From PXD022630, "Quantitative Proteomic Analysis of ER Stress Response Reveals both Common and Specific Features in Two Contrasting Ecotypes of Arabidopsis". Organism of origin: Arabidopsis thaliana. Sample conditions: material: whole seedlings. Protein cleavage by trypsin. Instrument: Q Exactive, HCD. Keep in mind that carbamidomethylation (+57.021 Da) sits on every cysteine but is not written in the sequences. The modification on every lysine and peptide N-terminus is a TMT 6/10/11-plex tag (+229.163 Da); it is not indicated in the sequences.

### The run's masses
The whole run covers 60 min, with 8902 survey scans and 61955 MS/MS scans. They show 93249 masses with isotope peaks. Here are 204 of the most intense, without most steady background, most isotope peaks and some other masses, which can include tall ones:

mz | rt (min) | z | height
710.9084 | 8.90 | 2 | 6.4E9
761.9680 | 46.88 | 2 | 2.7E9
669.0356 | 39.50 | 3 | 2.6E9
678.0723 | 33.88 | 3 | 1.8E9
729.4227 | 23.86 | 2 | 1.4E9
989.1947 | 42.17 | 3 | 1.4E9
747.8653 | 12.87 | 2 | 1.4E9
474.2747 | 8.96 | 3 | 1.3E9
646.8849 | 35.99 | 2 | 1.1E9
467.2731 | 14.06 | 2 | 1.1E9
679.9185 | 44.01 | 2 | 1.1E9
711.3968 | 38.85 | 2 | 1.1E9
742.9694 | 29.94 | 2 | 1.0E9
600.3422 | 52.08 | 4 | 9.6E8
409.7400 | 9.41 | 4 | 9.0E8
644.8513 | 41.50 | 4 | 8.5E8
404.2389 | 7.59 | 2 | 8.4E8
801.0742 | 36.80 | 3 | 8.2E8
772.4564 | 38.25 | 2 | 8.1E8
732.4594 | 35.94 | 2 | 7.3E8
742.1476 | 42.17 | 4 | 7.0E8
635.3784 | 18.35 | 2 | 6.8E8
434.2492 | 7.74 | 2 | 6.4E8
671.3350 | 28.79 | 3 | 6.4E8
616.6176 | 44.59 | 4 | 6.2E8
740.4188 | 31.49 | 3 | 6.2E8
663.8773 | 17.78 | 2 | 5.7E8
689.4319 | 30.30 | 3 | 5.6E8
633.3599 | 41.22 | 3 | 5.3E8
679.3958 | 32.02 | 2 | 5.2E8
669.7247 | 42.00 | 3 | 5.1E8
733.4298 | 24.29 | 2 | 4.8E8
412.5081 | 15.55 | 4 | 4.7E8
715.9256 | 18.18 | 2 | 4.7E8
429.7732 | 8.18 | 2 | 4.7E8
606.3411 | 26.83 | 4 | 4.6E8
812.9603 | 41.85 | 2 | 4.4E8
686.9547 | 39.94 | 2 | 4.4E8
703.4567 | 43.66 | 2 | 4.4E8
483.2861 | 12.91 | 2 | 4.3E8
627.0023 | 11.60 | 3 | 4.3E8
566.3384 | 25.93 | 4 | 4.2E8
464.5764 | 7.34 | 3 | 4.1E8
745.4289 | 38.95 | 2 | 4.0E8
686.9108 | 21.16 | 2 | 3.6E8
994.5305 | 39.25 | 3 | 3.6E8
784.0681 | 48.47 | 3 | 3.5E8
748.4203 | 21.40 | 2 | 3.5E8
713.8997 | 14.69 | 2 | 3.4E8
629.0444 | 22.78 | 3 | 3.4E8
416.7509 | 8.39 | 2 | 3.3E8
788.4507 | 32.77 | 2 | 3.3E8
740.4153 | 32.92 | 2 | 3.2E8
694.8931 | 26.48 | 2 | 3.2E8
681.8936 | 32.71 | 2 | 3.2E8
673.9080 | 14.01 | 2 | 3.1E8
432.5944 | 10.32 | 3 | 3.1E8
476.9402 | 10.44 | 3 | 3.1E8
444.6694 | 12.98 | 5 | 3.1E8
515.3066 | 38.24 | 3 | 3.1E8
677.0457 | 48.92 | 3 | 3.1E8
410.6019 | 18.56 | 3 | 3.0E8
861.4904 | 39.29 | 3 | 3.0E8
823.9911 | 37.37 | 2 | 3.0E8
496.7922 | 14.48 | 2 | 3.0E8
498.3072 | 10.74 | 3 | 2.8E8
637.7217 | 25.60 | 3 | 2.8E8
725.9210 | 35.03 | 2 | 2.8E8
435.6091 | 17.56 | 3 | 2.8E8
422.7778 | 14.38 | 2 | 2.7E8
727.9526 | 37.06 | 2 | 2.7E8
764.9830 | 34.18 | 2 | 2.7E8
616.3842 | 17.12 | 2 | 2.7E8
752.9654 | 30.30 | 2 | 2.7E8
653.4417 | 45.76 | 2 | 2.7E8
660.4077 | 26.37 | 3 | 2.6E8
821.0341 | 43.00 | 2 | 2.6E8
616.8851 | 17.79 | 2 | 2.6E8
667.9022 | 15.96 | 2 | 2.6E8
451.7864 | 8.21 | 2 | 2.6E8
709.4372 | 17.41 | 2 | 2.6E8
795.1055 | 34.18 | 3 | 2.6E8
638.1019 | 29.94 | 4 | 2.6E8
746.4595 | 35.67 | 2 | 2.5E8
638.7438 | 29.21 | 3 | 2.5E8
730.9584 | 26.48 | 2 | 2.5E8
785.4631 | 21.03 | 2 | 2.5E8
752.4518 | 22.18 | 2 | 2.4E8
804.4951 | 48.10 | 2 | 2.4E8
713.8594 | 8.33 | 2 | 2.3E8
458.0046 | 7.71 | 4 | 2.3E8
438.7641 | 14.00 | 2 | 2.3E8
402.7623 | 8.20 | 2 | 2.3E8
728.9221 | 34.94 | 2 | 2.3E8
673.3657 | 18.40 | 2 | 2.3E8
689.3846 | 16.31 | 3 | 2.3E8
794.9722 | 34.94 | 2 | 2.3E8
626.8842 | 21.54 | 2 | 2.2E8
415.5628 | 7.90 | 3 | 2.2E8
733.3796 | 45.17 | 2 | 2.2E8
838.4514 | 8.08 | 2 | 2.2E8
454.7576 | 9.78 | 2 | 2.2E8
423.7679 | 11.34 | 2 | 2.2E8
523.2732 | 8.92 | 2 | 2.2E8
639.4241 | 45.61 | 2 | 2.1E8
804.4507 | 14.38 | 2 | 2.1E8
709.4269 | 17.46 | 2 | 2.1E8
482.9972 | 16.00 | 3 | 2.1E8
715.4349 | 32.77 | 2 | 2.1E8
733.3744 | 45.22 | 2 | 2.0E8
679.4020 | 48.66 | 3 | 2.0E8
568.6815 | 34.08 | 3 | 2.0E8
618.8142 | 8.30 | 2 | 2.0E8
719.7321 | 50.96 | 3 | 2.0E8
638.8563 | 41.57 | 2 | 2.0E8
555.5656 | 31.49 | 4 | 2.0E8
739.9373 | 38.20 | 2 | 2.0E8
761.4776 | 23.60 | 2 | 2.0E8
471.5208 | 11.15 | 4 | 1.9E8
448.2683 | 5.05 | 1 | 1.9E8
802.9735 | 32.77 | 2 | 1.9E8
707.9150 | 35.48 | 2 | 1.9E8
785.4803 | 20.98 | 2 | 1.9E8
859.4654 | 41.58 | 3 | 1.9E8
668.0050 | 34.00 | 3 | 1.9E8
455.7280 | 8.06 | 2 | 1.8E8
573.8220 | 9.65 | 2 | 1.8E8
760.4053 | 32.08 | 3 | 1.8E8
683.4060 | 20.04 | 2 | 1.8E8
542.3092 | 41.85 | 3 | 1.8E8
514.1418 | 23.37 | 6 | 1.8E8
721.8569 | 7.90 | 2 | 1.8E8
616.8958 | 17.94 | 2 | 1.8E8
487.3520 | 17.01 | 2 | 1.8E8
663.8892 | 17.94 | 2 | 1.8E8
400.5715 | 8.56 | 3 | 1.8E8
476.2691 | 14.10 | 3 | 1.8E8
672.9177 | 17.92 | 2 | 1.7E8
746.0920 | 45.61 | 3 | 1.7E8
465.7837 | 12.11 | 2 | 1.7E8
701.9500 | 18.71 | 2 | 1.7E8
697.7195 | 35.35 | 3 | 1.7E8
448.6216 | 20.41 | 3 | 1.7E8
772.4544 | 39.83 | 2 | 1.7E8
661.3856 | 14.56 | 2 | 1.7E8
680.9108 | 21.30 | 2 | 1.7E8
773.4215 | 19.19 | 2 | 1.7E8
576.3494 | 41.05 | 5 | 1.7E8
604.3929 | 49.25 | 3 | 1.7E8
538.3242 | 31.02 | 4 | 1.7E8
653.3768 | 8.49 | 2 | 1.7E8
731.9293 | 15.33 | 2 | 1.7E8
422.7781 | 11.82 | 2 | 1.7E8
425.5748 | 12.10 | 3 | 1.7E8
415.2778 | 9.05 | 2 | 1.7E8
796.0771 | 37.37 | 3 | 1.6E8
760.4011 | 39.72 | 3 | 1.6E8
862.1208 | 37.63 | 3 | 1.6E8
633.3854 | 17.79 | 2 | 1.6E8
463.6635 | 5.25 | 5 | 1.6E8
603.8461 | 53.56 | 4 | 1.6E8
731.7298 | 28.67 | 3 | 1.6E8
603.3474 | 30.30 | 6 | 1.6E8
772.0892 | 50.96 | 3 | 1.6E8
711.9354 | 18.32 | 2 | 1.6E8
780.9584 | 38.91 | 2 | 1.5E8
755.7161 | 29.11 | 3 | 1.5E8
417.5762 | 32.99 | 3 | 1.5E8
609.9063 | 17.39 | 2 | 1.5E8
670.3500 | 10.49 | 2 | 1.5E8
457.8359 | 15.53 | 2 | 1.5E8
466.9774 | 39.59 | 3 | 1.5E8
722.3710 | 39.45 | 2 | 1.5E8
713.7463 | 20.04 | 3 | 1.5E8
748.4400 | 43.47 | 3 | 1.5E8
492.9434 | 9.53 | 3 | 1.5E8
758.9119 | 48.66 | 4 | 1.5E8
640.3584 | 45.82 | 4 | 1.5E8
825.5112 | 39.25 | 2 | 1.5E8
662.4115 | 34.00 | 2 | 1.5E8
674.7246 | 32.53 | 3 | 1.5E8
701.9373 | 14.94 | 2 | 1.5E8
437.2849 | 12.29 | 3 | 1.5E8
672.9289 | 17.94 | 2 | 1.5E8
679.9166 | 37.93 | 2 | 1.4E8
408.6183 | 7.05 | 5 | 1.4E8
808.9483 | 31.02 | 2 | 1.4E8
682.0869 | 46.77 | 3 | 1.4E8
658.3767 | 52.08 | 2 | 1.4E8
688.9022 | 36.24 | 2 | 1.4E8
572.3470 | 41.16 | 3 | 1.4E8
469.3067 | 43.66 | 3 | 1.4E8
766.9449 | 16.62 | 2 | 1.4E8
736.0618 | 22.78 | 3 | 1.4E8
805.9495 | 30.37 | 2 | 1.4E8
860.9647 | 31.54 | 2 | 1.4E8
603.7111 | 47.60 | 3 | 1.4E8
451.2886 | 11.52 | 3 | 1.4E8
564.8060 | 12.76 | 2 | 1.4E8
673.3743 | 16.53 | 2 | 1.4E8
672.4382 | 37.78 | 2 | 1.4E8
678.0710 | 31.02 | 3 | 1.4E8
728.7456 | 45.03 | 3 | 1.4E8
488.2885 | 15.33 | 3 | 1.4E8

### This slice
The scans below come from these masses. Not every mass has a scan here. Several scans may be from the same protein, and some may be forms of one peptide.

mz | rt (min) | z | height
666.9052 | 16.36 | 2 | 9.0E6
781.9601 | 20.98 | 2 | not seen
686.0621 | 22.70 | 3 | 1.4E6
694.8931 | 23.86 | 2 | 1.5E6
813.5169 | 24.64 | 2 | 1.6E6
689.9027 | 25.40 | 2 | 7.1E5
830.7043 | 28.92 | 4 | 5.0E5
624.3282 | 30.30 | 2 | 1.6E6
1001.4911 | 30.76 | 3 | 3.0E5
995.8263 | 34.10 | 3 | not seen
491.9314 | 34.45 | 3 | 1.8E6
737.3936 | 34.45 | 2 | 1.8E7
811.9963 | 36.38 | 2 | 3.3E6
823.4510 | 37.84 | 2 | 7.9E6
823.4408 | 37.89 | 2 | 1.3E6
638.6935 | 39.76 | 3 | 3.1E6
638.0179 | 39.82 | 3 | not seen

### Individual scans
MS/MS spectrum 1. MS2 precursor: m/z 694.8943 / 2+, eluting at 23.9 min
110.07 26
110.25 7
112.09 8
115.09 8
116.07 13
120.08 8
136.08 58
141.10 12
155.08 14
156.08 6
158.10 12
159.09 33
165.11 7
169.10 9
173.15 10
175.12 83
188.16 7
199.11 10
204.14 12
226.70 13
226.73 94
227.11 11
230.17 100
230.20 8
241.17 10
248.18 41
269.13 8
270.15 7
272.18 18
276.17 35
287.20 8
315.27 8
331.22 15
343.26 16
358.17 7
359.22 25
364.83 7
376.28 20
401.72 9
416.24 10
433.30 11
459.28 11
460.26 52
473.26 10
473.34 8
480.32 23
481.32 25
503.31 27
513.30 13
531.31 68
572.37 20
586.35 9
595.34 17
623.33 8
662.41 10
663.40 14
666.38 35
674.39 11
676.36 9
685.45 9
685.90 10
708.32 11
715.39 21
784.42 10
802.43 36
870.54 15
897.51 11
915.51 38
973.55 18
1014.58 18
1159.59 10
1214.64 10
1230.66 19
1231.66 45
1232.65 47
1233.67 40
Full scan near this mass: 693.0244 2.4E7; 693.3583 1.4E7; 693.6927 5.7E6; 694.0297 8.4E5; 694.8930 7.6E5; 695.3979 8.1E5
Best hit: GEGLESLVAER (prob. 0.99)
Labelled peaks:
| m/z | ion |
|---|---|
| 112.09 | R-NH3 immonium |
| 158.10 | y1-NH3 |
| 175.12 | y1 |
| 230.17 | whole tag |
| 287.20 | b1 |
| 416.24 | b2 |
| 473.26 | b3 |
| 586.35 | b4 |
| 674.39 | y6 |
| 685.90 | parent-H2O++ |
| 715.39 | b5 |
| 784.42 | b6-H2O |
| 802.43 | b6 |
| 897.51 | b7-H2O |
| 915.51 | b7 |
| 973.55 | y9 |
| 1014.58 | b8 |

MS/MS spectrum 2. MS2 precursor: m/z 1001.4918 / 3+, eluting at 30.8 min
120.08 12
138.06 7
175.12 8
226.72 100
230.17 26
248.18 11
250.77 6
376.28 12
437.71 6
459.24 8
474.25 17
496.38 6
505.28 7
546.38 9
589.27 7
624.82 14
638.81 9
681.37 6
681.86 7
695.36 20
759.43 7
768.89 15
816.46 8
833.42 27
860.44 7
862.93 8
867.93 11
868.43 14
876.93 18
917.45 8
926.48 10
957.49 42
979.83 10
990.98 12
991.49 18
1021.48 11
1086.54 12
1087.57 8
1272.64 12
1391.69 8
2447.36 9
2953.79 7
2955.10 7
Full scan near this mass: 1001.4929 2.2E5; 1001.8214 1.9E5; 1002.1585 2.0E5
Best hit: EDDREAPSFLFESVEPGSQM(+15.99)SSVGR as its M+1 isotope (prob. 0.95)
Labelled peaks:
| m/z | ion |
|---|---|
| 120.08 | F immonium |
| 175.12 | y1 |
| 230.17 | whole tag |
| 437.71 | b5++ |
| 474.25 | b2 |
| 505.28 | y5 |
| 589.27 | b3 |
| 638.81 | b9++ |
| 695.36 | b10++ |
| 768.89 | b11++ |
| 833.42 | b12++ |
| 860.44 | y9-CH4SO |
| 867.93 | b13-H2O++ |
| 868.43 | b13-NH3++ |
| 876.93 | b13++ |
| 917.45 | b14-H2O++ |
| 926.48 | b14++ |
| 957.49 | y10-CH4SO |
| 979.83 | parent-CH4SO+++ |
| 990.98 | b15++ |
| 991.49 | b15++ iso1 |
| 1021.48 | y10 |
| 1086.54 | y11-CH4SO |
| 1087.57 | y11-CH4SO iso1 |
| 1272.64 | y13-CH4SO |

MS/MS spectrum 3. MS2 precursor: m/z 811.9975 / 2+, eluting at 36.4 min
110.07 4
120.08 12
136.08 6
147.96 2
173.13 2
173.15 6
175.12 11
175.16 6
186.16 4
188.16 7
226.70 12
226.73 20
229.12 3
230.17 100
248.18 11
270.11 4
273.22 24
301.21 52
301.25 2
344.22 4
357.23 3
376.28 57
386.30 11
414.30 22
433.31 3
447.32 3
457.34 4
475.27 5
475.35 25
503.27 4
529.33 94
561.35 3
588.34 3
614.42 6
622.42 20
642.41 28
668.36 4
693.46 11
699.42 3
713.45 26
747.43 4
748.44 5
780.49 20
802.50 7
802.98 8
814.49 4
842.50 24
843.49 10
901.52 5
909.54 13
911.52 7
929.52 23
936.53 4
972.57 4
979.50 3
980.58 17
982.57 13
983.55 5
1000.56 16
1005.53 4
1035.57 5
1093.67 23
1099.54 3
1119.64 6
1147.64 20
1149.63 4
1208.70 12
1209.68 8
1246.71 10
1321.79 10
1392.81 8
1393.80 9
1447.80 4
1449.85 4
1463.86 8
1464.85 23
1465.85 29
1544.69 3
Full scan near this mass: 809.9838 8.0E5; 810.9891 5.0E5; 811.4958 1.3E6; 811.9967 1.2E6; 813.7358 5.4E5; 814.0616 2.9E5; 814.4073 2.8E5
Best hit: AIDLAESAFVK as its M+1 isotope (prob. 0.99)
Labelled peaks:
| m/z | ion |
|---|---|
| 120.08 | F immonium |
| 229.12 | int ID |
| 230.17 | whole tag |
| 273.22 | a1 |
| 301.21 | b1 |
| 376.28 | y1 |
| 386.30 | a2 |
| 414.30 | b2 |
| 457.34 | y2-H2O |
| 475.35 | y2 |
| 529.33 | b3 |
| 614.42 | a4 |
| 622.42 | y3 |
| 642.41 | b4 |
| 693.46 | y4 |
| 713.45 | b5 |
| 780.49 | y5 |
| 802.50 | parent-H2O++ |
| 802.98 | parent-NH3++ |
| 814.49 | a6 |
| 842.50 | b6 |
| 843.49 | b6 iso1 |
| 901.52 | a7 |
| 909.54 | y6 |
| 911.52 | b7-H2O |
| 929.52 | b7 |
| 972.57 | a8 |
| 980.58 | y7 |
| 1000.56 | b8 |
| 1093.67 | y8 |
| 1119.64 | a9 |
| 1147.64 | b9 |
| 1208.70 | y9 |
| 1209.68 | y9 iso1 |
| 1246.71 | b10 |
| 1321.79 | y10 |

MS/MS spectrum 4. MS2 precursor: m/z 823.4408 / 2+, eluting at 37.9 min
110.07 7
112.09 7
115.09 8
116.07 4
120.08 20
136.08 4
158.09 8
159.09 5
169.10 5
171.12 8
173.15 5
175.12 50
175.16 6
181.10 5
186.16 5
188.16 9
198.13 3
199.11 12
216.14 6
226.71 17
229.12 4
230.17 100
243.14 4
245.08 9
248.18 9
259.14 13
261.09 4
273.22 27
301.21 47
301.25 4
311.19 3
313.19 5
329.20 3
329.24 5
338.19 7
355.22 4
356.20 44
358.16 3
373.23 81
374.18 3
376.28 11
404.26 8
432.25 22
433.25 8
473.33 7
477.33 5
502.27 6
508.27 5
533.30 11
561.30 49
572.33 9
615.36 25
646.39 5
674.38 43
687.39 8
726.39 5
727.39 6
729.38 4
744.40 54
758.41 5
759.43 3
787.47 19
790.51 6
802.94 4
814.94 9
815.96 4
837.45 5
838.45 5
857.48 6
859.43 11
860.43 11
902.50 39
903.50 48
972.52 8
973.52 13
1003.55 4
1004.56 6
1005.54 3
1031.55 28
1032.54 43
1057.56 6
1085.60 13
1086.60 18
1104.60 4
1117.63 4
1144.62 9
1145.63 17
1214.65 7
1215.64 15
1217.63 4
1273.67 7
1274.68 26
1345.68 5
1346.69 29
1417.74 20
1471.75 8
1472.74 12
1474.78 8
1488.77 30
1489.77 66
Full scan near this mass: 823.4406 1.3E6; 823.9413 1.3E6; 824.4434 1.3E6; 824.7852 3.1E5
Best hit: AMELIDELEPTR (prob. 0.99)
Labelled peaks:
| m/z | ion |
|---|---|
| 112.09 | R-NH3 immonium |
| 158.09 | y1-NH3 |
| 171.12 | int PT-CO |
| 175.12 | y1 |
| 181.10 | int PT-H2O |
| 199.11 | int PT |
| 229.12 | int ID |
| 230.17 | whole tag |
| 243.14 | int EL |
| 245.08 | int DE |
| 259.14 | y2-NH3 |
| 261.09 | int ME |
| 273.22 | a1 |
| 301.21 | b1 |
| 355.22 | y3-H2O |
| 356.20 | y3-NH3 |
| 358.16 | int IDE |
| 373.23 | y3 |
| 374.18 | int MEL |
| 404.26 | a2 |
| 432.25 | b2 |
| 433.25 | b2 iso1 |
| 502.27 | y4 |
| 533.30 | a3 |
| 561.30 | b3 |
| 615.36 | y5 |
| 646.39 | a4 |
| 674.38 | b4 |
| 726.39 | y6-H2O |
| 744.40 | y6 |
| 787.47 | b5 |
| 814.94 | parent-NH3++ |
| 859.43 | y7 |
| 860.43 | y7 iso1 |
| 902.50 | b6 |
| 972.52 | y8 |
| 1003.55 | a7 |
| 1031.55 | b7 |
| 1085.60 | y9 |
| 1144.62 | b8 |
| 1214.65 | y10 |
| 1273.67 | b9 |
| 1345.68 | y11 |
Another precursor seems to contribute: VNEWVAEITK (2+), giving y1 376.28, y2 477.33, b3 572.33, b4 758.41, y5 790.51, b5 857.48, b7 1057.56

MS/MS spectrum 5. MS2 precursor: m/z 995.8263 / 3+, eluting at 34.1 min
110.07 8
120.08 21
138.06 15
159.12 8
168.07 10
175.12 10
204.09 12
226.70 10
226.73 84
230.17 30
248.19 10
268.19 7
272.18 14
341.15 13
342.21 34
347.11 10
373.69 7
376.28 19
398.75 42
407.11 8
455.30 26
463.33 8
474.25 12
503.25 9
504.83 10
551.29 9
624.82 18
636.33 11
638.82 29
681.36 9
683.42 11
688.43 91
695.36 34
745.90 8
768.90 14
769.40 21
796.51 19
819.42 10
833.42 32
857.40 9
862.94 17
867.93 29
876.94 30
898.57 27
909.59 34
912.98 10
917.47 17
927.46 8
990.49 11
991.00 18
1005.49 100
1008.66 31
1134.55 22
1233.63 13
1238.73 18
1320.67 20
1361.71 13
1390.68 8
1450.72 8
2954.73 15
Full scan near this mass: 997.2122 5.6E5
Best hit: EDDREAPSFLFESVEPGSQMSSVGR (prob. 0.90)
Labelled peaks:
| m/z | ion |
|---|---|
| 120.08 | F immonium |
| 175.12 | y1 |
| 230.17 | whole tag |
| 373.69 | y7-H2O++ |
| 474.25 | b2 |
| 503.25 | y10++ |
| 636.33 | y6 |
| 638.82 | b9++ |
| 695.36 | b10++ |
| 768.90 | b11++ |
| 769.40 | b11++ iso1 |
| 833.42 | b12++ |
| 857.40 | b5-NH3 |
| 867.93 | b13-H2O++ |
| 876.94 | b13++ |
| 917.47 | b14-H2O++ |
| 927.46 | b6-H2O |
| 991.00 | b15++ |
| 1005.49 | y10 |
| 1134.55 | y11 |
| 1233.63 | y12 |
| 1320.67 | y13 |

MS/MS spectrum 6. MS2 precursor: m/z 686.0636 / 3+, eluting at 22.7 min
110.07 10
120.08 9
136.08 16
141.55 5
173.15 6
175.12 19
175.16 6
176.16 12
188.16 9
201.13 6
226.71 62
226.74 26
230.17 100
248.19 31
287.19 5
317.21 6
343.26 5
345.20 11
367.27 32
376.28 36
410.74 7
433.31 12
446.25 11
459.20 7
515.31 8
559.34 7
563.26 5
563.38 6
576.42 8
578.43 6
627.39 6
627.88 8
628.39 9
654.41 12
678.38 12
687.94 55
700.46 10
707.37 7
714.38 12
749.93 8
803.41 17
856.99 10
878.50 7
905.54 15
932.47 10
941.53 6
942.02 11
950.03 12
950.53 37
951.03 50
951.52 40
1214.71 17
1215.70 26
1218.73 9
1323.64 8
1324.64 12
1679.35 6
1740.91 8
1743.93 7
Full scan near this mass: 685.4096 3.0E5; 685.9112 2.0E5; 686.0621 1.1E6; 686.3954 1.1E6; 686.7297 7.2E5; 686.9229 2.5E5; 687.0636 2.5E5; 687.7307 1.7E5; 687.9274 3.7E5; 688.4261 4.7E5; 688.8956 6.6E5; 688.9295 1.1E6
Best hit: DTIEDEYLDKK (prob. 0.99)
Labelled peaks:
| m/z | ion |
|---|---|
| 136.08 | Y immonium |
| 230.17 | whole tag |
| 317.21 | a1 |
| 345.20 | b1 |
| 367.27 | y2++ |
| 376.28 | y1 |
| 446.25 | b2 |
| 559.34 | b3 |
| 627.39 | y6++ |
| 803.41 | b5 |
| 932.47 | b6 |
| 1323.64 | b9 |
| 1324.64 | b9 iso1 |

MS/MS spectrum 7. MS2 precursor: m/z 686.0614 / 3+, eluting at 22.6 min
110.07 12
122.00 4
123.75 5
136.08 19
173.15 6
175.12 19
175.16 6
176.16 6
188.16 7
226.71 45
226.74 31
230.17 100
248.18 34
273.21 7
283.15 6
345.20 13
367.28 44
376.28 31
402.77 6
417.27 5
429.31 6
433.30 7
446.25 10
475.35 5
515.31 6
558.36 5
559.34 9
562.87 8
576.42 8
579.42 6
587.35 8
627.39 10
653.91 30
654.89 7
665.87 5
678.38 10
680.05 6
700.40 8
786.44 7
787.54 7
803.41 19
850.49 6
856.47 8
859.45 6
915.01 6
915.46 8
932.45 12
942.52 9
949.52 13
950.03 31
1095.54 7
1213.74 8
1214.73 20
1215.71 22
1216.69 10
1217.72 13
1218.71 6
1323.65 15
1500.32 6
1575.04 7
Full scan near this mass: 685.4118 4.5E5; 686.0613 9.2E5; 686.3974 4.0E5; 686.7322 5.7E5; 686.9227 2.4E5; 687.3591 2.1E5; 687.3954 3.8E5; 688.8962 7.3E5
The same precursor as scan 6 and at about the same time. Shared peaks include scan 6's b2, b3, b5, b6, b9, y1, y2++ and y6++.
Best hit: DTIEDEYLDKK (prob. 0.99)
Labelled peaks:
| m/z | ion |
|---|---|
| 136.08 | Y immonium |
| 230.17 | whole tag |
| 345.20 | b1 |
| 367.28 | y2++ |
| 376.28 | y1 |
| 446.25 | b2 |
| 559.34 | b3 |
| 562.87 | y5++ |
| 627.39 | y6++ |
| 680.05 | parent-H2O+++ |
| 803.41 | b5 |
| 932.45 | b6 |
| 1095.54 | b7 |
| 1323.65 | b9 |

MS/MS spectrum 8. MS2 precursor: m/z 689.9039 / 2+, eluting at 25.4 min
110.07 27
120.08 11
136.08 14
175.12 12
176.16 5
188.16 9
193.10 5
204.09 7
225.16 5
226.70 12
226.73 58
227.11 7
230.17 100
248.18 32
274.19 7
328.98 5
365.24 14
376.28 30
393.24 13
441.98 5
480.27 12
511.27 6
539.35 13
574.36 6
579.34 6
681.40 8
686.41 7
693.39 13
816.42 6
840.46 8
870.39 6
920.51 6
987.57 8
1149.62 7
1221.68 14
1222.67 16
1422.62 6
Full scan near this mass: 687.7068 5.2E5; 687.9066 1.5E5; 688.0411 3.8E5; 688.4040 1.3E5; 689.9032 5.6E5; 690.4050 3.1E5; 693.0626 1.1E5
Best hit: YSVNFYK (prob. 0.99)
Labelled peaks:
| m/z | ion |
|---|---|
| 120.08 | F immonium |
| 136.08 | Y immonium |
| 230.17 | whole tag |
| 365.24 | a1 |
| 376.28 | y1 |
| 393.24 | b1 |
| 480.27 | b2 |
| 539.35 | y2 |
| 579.34 | b3 |
| 681.40 | parent-NH3++ |
| 686.41 | y3 |
| 693.39 | b4 |
| 840.46 | b5 |

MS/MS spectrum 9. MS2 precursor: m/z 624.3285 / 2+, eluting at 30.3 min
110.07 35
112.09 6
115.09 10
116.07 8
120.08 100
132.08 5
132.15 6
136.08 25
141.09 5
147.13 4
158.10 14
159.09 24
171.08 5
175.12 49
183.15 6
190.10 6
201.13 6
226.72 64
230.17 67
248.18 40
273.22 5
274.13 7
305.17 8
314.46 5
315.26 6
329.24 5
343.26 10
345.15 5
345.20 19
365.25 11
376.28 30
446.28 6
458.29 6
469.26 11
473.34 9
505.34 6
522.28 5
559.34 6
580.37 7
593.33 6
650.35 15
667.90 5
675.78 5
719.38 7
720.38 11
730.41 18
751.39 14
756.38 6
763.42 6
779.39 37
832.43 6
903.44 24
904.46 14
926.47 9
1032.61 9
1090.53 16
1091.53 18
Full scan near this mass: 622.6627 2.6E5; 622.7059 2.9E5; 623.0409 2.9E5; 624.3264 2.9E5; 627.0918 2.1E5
Best hit: DFTGEFFR (prob. 0.95)
Labelled peaks:
| m/z | ion |
|---|---|
| 112.09 | R-NH3 immonium |
| 120.08 | F immonium |
| 158.10 | y1-NH3 |
| 175.12 | y1 |
| 230.17 | whole tag |
| 305.17 | y2-NH3 |
| 345.20 | b1 |
| 469.26 | y3 |
| 593.33 | b3 |
| 650.35 | b4 |
| 751.39 | a5 |
| 756.38 | y6 |
| 779.39 | b5 |
| 903.44 | y7 |
| 904.46 | y7 iso1 |
| 926.47 | b6 |

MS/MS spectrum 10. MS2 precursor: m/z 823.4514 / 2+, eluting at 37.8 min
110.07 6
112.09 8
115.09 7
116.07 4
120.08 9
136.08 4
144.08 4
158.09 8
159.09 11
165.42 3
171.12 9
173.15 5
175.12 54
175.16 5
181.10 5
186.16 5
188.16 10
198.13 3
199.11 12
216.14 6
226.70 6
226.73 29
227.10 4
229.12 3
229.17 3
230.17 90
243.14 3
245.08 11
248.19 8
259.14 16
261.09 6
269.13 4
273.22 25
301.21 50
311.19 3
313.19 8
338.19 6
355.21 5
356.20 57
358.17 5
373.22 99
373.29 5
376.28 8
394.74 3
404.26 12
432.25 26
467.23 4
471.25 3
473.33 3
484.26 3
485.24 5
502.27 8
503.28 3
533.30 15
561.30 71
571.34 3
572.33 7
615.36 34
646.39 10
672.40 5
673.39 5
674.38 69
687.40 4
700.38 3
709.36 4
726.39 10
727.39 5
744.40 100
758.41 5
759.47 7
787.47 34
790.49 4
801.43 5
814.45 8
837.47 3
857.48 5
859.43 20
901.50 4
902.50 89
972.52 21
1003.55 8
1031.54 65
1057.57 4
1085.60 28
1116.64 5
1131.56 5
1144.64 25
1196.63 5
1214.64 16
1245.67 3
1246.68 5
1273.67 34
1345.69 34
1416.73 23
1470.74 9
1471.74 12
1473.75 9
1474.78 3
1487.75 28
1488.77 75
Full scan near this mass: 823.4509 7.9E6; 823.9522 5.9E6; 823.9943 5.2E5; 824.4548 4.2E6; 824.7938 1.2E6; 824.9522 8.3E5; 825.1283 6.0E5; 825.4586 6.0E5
Same precursor as scan 4 and at about the same time. Recurring here: that scan's y4, y5, y6, y7, y8, y9, y10 and y11.
Best hit: AMELIDELEPTR (prob. 0.99)
Labelled peaks:
| m/z | ion |
|---|---|
| 112.09 | R-NH3 immonium |
| 158.09 | y1-NH3 |
| 171.12 | int PT-CO |
| 175.12 | y1 |
| 181.10 | int PT-H2O |
| 199.11 | int PT |
| 227.10 | int EP |
| 229.12 | int ID |
| 230.17 | whole tag |
| 243.14 | int EL |
| 245.08 | int DE |
| 259.14 | y2-NH3 |
| 261.09 | int ME |
| 273.22 | a1 |
| 301.21 | b1 |
| 355.21 | y3-H2O |
| 356.20 | y3-NH3 |
| 358.17 | int IDE |
| 373.22 | y3 |
| 404.26 | a2 |
| 432.25 | b2 |
| 471.25 | int ELID |
| 484.26 | y4-H2O |
| 485.24 | y4-NH3 |
| 502.27 | y4 |
| 533.30 | a3 |
| 561.30 | b3 |
| 615.36 | y5 |
| 646.39 | a4 |
| 674.38 | b4 |
| 726.39 | y6-H2O |
| 727.39 | y6-H2O iso1 |
| 744.40 | y6 |
| 759.47 | a5 |
| 787.47 | b5 |
| 814.45 | parent-H2O++ |
| 859.43 | y7 |
| 902.50 | b6 |
| 972.52 | y8 |
| 1003.55 | a7 |
| 1031.54 | b7 |
| 1085.60 | y9 |
| 1116.64 | a8 |
| 1144.64 | b8 |
| 1196.63 | y10-H2O |
| 1214.64 | y10 |
| 1245.67 | a9 |
| 1246.68 | a9 iso1 |
| 1273.67 | b9 |
| 1345.69 | y11 |
Another precursor seems to contribute: VNEWVAEITK (2+), giving y1 376.28, b3 572.33, b4 758.41, y5 790.49, b5 857.48, b7 1057.57

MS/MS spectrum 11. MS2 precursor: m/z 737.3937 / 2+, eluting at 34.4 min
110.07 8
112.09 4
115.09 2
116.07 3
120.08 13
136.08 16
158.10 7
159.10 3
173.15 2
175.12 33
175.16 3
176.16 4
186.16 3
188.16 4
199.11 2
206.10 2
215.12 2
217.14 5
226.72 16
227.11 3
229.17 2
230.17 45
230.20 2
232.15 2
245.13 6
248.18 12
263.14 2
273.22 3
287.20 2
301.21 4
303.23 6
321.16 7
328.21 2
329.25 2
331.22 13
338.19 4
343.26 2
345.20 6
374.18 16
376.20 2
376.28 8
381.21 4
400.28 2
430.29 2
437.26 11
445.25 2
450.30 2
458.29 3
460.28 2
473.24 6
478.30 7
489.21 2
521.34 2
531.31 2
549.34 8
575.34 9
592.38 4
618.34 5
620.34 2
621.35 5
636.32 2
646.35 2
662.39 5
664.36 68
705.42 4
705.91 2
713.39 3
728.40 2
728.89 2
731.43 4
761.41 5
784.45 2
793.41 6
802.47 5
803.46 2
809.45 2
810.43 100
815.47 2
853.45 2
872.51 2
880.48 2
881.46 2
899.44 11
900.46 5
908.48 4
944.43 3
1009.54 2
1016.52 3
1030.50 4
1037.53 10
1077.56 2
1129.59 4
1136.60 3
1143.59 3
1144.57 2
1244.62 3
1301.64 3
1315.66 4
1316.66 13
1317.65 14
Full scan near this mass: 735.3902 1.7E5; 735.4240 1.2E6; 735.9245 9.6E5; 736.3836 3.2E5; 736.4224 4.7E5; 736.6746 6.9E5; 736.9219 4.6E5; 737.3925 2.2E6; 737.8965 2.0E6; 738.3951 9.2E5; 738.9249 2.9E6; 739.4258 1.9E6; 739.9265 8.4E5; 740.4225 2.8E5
Best hit: TFADPFEVYR (prob. 0.99)
Labelled peaks:
| m/z | ion |
|---|---|
| 112.09 | R-NH3 immonium |
| 120.08 | F immonium |
| 136.08 | Y immonium |
| 158.10 | y1-NH3 |
| 175.12 | y1 |
| 217.14 | int PF-CO |
| 230.17 | whole tag |
| 245.13 | int PF |
| 263.14 | int VY |
| 303.23 | a1 |
| 321.16 | y2-NH3 |
| 331.22 | b1 |
| 338.19 | y2 |
| 374.18 | int PFE |
| 376.20 | int FEV |
| 437.26 | y3 |
| 450.30 | a2 |
| 460.28 | b2-H2O |
| 473.24 | int PFEV |
| 478.30 | b2 |
| 489.21 | int DPFE |
| 521.34 | a3 |
| 549.34 | b3 |
| 636.32 | int PFEVY |
| 646.35 | b4-H2O |
| 664.36 | b4 |
| 728.40 | parent-H2O++ |
| 728.89 | parent-NH3++ |
| 761.41 | b5 |
| 793.41 | y6-NH3 |
| 810.43 | y6 |
| 880.48 | a6 |
| 908.48 | b6 |
| 1009.54 | a7 |
| 1037.53 | b7 |
| 1136.60 | b8 |

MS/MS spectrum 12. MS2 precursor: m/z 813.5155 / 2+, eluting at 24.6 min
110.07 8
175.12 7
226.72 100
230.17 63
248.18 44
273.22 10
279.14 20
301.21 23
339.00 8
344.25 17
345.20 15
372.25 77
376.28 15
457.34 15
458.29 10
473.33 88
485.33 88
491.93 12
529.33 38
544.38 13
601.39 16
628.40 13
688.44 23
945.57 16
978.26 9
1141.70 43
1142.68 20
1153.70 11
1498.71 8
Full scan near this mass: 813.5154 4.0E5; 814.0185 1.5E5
Best hit: AALPVGTVSGAPK (prob. 0.99)
Labelled peaks:
| m/z | ion |
|---|---|
| 230.17 | whole tag |
| 273.22 | a1 |
| 301.21 | b1 |
| 344.25 | a2 |
| 372.25 | b2 |
| 376.28 | y1 |
| 457.34 | a3 |
| 473.33 | y2 |
| 485.33 | b3 |
| 544.38 | y3 |
| 601.39 | y4 |
| 688.44 | y5 |
| 945.57 | y8 |
| 1141.70 | y10 |
| 1153.70 | b11 |

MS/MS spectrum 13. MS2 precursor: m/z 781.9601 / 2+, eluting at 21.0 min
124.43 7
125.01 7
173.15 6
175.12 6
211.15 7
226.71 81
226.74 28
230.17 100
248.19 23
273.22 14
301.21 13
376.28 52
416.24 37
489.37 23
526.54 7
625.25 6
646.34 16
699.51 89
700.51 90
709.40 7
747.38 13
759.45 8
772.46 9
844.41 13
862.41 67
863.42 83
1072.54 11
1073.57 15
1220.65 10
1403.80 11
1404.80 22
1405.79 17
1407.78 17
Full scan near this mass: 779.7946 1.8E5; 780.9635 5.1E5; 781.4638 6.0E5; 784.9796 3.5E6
Best hit: ADTETDPILK as its M+2 isotope (prob. 0.99)
Labelled peaks:
| m/z | ion |
|---|---|
| 230.17 | whole tag |
| 273.22 | a1 |
| 301.21 | b1 |
| 376.28 | y1 |
| 416.24 | b2 |
| 489.37 | y2 |
| 646.34 | b4 |
| 699.51 | y4 |
| 700.51 | y4 iso1 |
| 747.38 | b5 |
| 844.41 | b6-H2O |
| 862.41 | b6 |
| 863.42 | b6 iso1 |
| 1072.54 | b8 |

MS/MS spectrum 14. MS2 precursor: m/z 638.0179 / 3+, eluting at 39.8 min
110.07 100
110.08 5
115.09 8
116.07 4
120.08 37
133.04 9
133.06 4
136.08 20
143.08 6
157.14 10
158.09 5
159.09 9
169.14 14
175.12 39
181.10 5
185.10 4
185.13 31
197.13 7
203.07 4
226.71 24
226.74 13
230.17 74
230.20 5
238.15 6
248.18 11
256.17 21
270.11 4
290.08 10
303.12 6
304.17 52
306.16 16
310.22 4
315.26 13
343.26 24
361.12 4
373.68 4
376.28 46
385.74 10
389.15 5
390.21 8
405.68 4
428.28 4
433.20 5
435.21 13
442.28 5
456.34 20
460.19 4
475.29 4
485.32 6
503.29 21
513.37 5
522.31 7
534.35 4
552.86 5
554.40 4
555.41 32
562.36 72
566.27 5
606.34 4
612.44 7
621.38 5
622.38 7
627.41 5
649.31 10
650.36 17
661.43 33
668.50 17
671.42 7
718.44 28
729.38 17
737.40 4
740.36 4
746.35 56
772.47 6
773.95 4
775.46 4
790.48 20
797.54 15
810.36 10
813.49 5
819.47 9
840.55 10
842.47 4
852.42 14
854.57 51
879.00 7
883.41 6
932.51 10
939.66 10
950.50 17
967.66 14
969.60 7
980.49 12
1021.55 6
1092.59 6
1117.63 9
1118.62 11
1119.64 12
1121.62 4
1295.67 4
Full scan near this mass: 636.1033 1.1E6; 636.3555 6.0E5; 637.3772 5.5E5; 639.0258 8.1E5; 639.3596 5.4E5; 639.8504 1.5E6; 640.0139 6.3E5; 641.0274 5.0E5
Best hit: CIFSDQLTPVLAYR (prob. 0.99)
Labelled peaks:
| m/z | ion |
|---|---|
| 120.08 | F immonium |
| 133.04 | C(cam) immonium |
| 136.08 | Y immonium |
| 158.09 | y1-NH3 |
| 175.12 | y1 |
| 230.17 | whole tag |
| 390.21 | b1 |
| 475.29 | a2 |
| 503.29 | b2 |
| 522.31 | y4 |
| 621.38 | y5 |
| 622.38 | a3 |
| 650.36 | b3 |
| 718.44 | y6 |
| 737.40 | b4 |
| 819.47 | y7 |
| 852.42 | b5 |
| 980.49 | b6 |
Another precursor seems to contribute: ILVIEGLHPM(+15.99)FDER (3+), giving y2 304.17, b2 456.34, b3 555.41, y4 566.27, b4 668.50, b5 797.54, y6 810.36, b6 854.57, b7 967.66

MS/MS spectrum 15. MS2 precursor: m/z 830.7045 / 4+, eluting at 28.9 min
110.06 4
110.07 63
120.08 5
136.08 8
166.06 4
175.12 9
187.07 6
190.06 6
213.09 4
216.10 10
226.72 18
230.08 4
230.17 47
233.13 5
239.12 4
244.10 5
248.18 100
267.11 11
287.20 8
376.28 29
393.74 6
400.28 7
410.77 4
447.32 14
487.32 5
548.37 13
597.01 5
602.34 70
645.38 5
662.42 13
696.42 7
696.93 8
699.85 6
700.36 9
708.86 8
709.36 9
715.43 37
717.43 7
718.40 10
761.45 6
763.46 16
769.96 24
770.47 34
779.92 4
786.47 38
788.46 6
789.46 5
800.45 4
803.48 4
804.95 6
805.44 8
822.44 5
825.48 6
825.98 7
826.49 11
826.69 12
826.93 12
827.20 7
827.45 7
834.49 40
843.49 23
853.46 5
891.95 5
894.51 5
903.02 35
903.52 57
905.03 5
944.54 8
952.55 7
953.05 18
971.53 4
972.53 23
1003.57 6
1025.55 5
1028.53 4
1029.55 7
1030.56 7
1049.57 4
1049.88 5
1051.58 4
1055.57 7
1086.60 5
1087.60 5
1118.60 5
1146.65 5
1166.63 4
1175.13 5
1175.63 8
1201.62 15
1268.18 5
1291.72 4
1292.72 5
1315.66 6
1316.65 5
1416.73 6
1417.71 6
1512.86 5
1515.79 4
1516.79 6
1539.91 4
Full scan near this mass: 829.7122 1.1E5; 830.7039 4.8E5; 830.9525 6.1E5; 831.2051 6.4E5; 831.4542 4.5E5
Best hit: GLSDLAGEGGDNTVHKFGSLAATNTAK as its M+1 isotope (prob. 0.35); alternatively GLSDLAGEGGDN(+0.98)TVHKFGSLAATNTAK (prob. 0.15); alternatively another sequence or form (prob. 0.50)
Labelled peaks, taking the likeliest candidate:
| m/z | ion |
|---|---|
| 110.07 | H immonium |
| 120.08 | F immonium |
| 187.07 | int GE |
| 216.10 | int NT |
| 230.08 | int DN |
| 230.17 | whole tag |
| 244.10 | int GEG |
| 287.20 | b1 |
| 376.28 | y1 |
| 400.28 | b2 |
| 447.32 | y2 |
| 487.32 | b3 |
| 548.37 | y3 |
| 602.34 | b4 |
| 645.38 | y4-NH3 |
| 662.42 | y4 |
| 715.43 | b5 |
| 763.46 | y5 |
| 786.47 | b6 |
| 805.44 | b20+++ |
| 825.48 | b7-H2O |
| 825.98 | parent-H2O++++ |
| 826.49 | b7-H2O iso1 |
| 826.93 | b15++ |
| 834.49 | y6 |
| 843.49 | b7 |
| 944.54 | a8 |
| 972.53 | b8 |
| 1029.55 | b9 |
| 1030.56 | b9 iso1 |
| 1086.60 | b10 |
| 1087.60 | b10 iso1 |
| 1201.62 | b11 |
| 1291.72 | y11-H2O |
| 1292.72 | y11-NH3 |
| 1315.66 | b12 |
| 1316.65 | b12 iso1 |
| 1416.73 | b13 |
| 1417.71 | b13 iso1 |
| 1515.79 | b14 |
| 1516.79 | b14 iso1 |

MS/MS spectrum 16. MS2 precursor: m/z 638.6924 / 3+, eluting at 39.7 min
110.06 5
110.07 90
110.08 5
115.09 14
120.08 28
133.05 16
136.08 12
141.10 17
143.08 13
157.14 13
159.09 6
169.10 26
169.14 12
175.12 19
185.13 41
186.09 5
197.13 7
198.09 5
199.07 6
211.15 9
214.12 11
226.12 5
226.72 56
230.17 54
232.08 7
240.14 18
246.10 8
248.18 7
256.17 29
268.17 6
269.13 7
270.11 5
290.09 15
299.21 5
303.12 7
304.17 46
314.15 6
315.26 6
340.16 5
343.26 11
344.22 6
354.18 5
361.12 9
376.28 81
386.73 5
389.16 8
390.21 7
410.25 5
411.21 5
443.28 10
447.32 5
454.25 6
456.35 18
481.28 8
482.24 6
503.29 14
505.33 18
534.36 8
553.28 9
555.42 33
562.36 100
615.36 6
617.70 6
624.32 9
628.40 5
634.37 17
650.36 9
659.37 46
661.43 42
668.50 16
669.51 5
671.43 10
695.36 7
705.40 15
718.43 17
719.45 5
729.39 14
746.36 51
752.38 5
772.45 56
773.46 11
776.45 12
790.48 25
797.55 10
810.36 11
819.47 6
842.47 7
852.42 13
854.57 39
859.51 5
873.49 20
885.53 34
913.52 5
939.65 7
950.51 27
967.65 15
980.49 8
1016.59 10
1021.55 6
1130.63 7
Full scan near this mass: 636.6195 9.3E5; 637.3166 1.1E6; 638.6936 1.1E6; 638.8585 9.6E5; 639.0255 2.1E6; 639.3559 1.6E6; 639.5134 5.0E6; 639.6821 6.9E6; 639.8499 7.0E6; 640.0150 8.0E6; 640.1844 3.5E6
Best hit: ILVIEGLHPM(+15.99)FDER (prob. 0.90)
Labelled peaks:
| m/z | ion |
|---|---|
| 110.07 | H immonium |
| 120.08 | F immonium |
| 175.12 | y1 |
| 230.17 | whole tag |
| 304.17 | y2 |
| 315.26 | a1 |
| 343.26 | b1 |
| 456.35 | b2 |
| 555.42 | b3 |
| 668.50 | b4 |
| 669.51 | b4 iso1 |
| 746.36 | y6-CH4SO |
| 797.55 | b5 |
| 810.36 | y6 |
| 854.57 | b6 |
| 939.65 | a7 |
| 967.65 | b7 |

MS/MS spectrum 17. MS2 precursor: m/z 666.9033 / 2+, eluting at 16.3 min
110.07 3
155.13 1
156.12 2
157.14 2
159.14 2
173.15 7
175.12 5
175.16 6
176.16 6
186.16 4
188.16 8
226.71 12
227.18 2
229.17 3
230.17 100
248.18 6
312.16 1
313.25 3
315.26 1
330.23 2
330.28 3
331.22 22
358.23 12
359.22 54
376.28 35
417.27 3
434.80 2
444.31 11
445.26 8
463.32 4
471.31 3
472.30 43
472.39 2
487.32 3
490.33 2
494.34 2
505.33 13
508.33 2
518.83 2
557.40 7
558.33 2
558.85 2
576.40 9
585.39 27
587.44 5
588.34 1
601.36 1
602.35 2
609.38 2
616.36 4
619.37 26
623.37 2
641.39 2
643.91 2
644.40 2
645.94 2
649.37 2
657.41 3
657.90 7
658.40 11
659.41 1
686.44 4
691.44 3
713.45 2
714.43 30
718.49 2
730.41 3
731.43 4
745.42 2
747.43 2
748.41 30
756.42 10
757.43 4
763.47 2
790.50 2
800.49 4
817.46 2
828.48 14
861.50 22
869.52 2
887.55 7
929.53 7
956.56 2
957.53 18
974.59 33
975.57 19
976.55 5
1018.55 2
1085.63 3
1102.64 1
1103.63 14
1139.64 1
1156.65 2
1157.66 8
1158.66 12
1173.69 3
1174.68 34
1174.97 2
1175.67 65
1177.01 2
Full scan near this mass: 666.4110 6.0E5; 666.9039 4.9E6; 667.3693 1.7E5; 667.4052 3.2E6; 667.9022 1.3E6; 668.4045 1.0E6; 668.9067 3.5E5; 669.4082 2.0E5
Best hit: ELLENEK (prob. 0.99)
Labelled peaks:
| m/z | ion |
|---|---|
| 227.18 | int LL |
| 230.17 | whole tag |
| 331.22 | a1 |
| 359.22 | b1 |
| 376.28 | y1 |
| 444.31 | a2 |
| 472.30 | b2 |
| 487.32 | y2-H2O |
| 505.33 | y2 |
| 557.40 | a3 |
| 585.39 | b3 |
| 601.36 | y3-H2O |
| 602.35 | y3-NH3 |
| 619.37 | y3 |
| 657.90 | parent-H2O++ |
| 658.40 | parent-NH3++ |
| 686.44 | a4 |
| 714.43 | b4 |
| 730.41 | y4-H2O |
| 748.41 | y4 |
| 800.49 | a5 |
| 828.48 | b5 |
| 861.50 | y5 |
| 929.53 | a6 |
| 957.53 | b6 |
| 974.59 | y6 |

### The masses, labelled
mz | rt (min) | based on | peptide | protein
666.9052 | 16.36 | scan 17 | ELLENEK | ASA1
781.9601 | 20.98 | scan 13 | ADTETDPILK as its M+2 isotope | At4g37920
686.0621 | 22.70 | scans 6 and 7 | DTIEDEYLDKK | At4g37920
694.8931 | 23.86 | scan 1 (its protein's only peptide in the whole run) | GEGLESLVAER | GNT2 (rests on one peptide)
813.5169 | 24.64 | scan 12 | AALPVGTVSGAPK | ASA1
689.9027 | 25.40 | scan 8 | YSVNFYK | At4g37920
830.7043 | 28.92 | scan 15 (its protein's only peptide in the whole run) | GLSDLAGEGGDNTVHKFGSLAATNTAK as its M+1 isotope (only a guess) | hypothetical protein (A0A7G2F0J1), if the peptide is right (rests on one peptide)
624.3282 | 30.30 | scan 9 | DFTGEFFR | At4g37920
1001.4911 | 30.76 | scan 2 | EDDREAPSFLFESVEPGSQM(+15.99)SSVGR as its M+1 isotope | ASA1
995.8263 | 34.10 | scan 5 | EDDREAPSFLFESVEPGSQMSSVGR | ASA1
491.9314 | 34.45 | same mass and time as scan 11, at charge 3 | TFADPFEVYR | ASA1
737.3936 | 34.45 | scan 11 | TFADPFEVYR | ASA1
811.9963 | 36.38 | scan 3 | AIDLAESAFVK as its M+1 isotope | ASA1
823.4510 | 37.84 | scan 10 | AMELIDELEPTR | ASA1
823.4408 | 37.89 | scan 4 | AMELIDELEPTR | ASA1
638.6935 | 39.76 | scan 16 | ILVIEGLHPM(+15.99)FDER | At1g32060
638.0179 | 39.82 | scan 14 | CIFSDQLTPVLAYR | ASA1

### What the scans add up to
- Scans 2, 3, 4, 5, 10, 11, 12, 14 and 17: 7 peptides of Anthranilate synthase alpha subunit 1, chloroplastic (ASA1, P32068). These scans cover residues 85-98, 103-127, 338-347, 408-414, 476-488, 491-502 and 584-594 of its 595 residues.
- Scans 6, 7, 8, 9 and 13: 4 peptides of Uncharacterized protein At4g37920 (At4g37920, Q84WN0). These scans cover residues 117-123, 129-138, 182-189 and 395-405 of its 427 residues.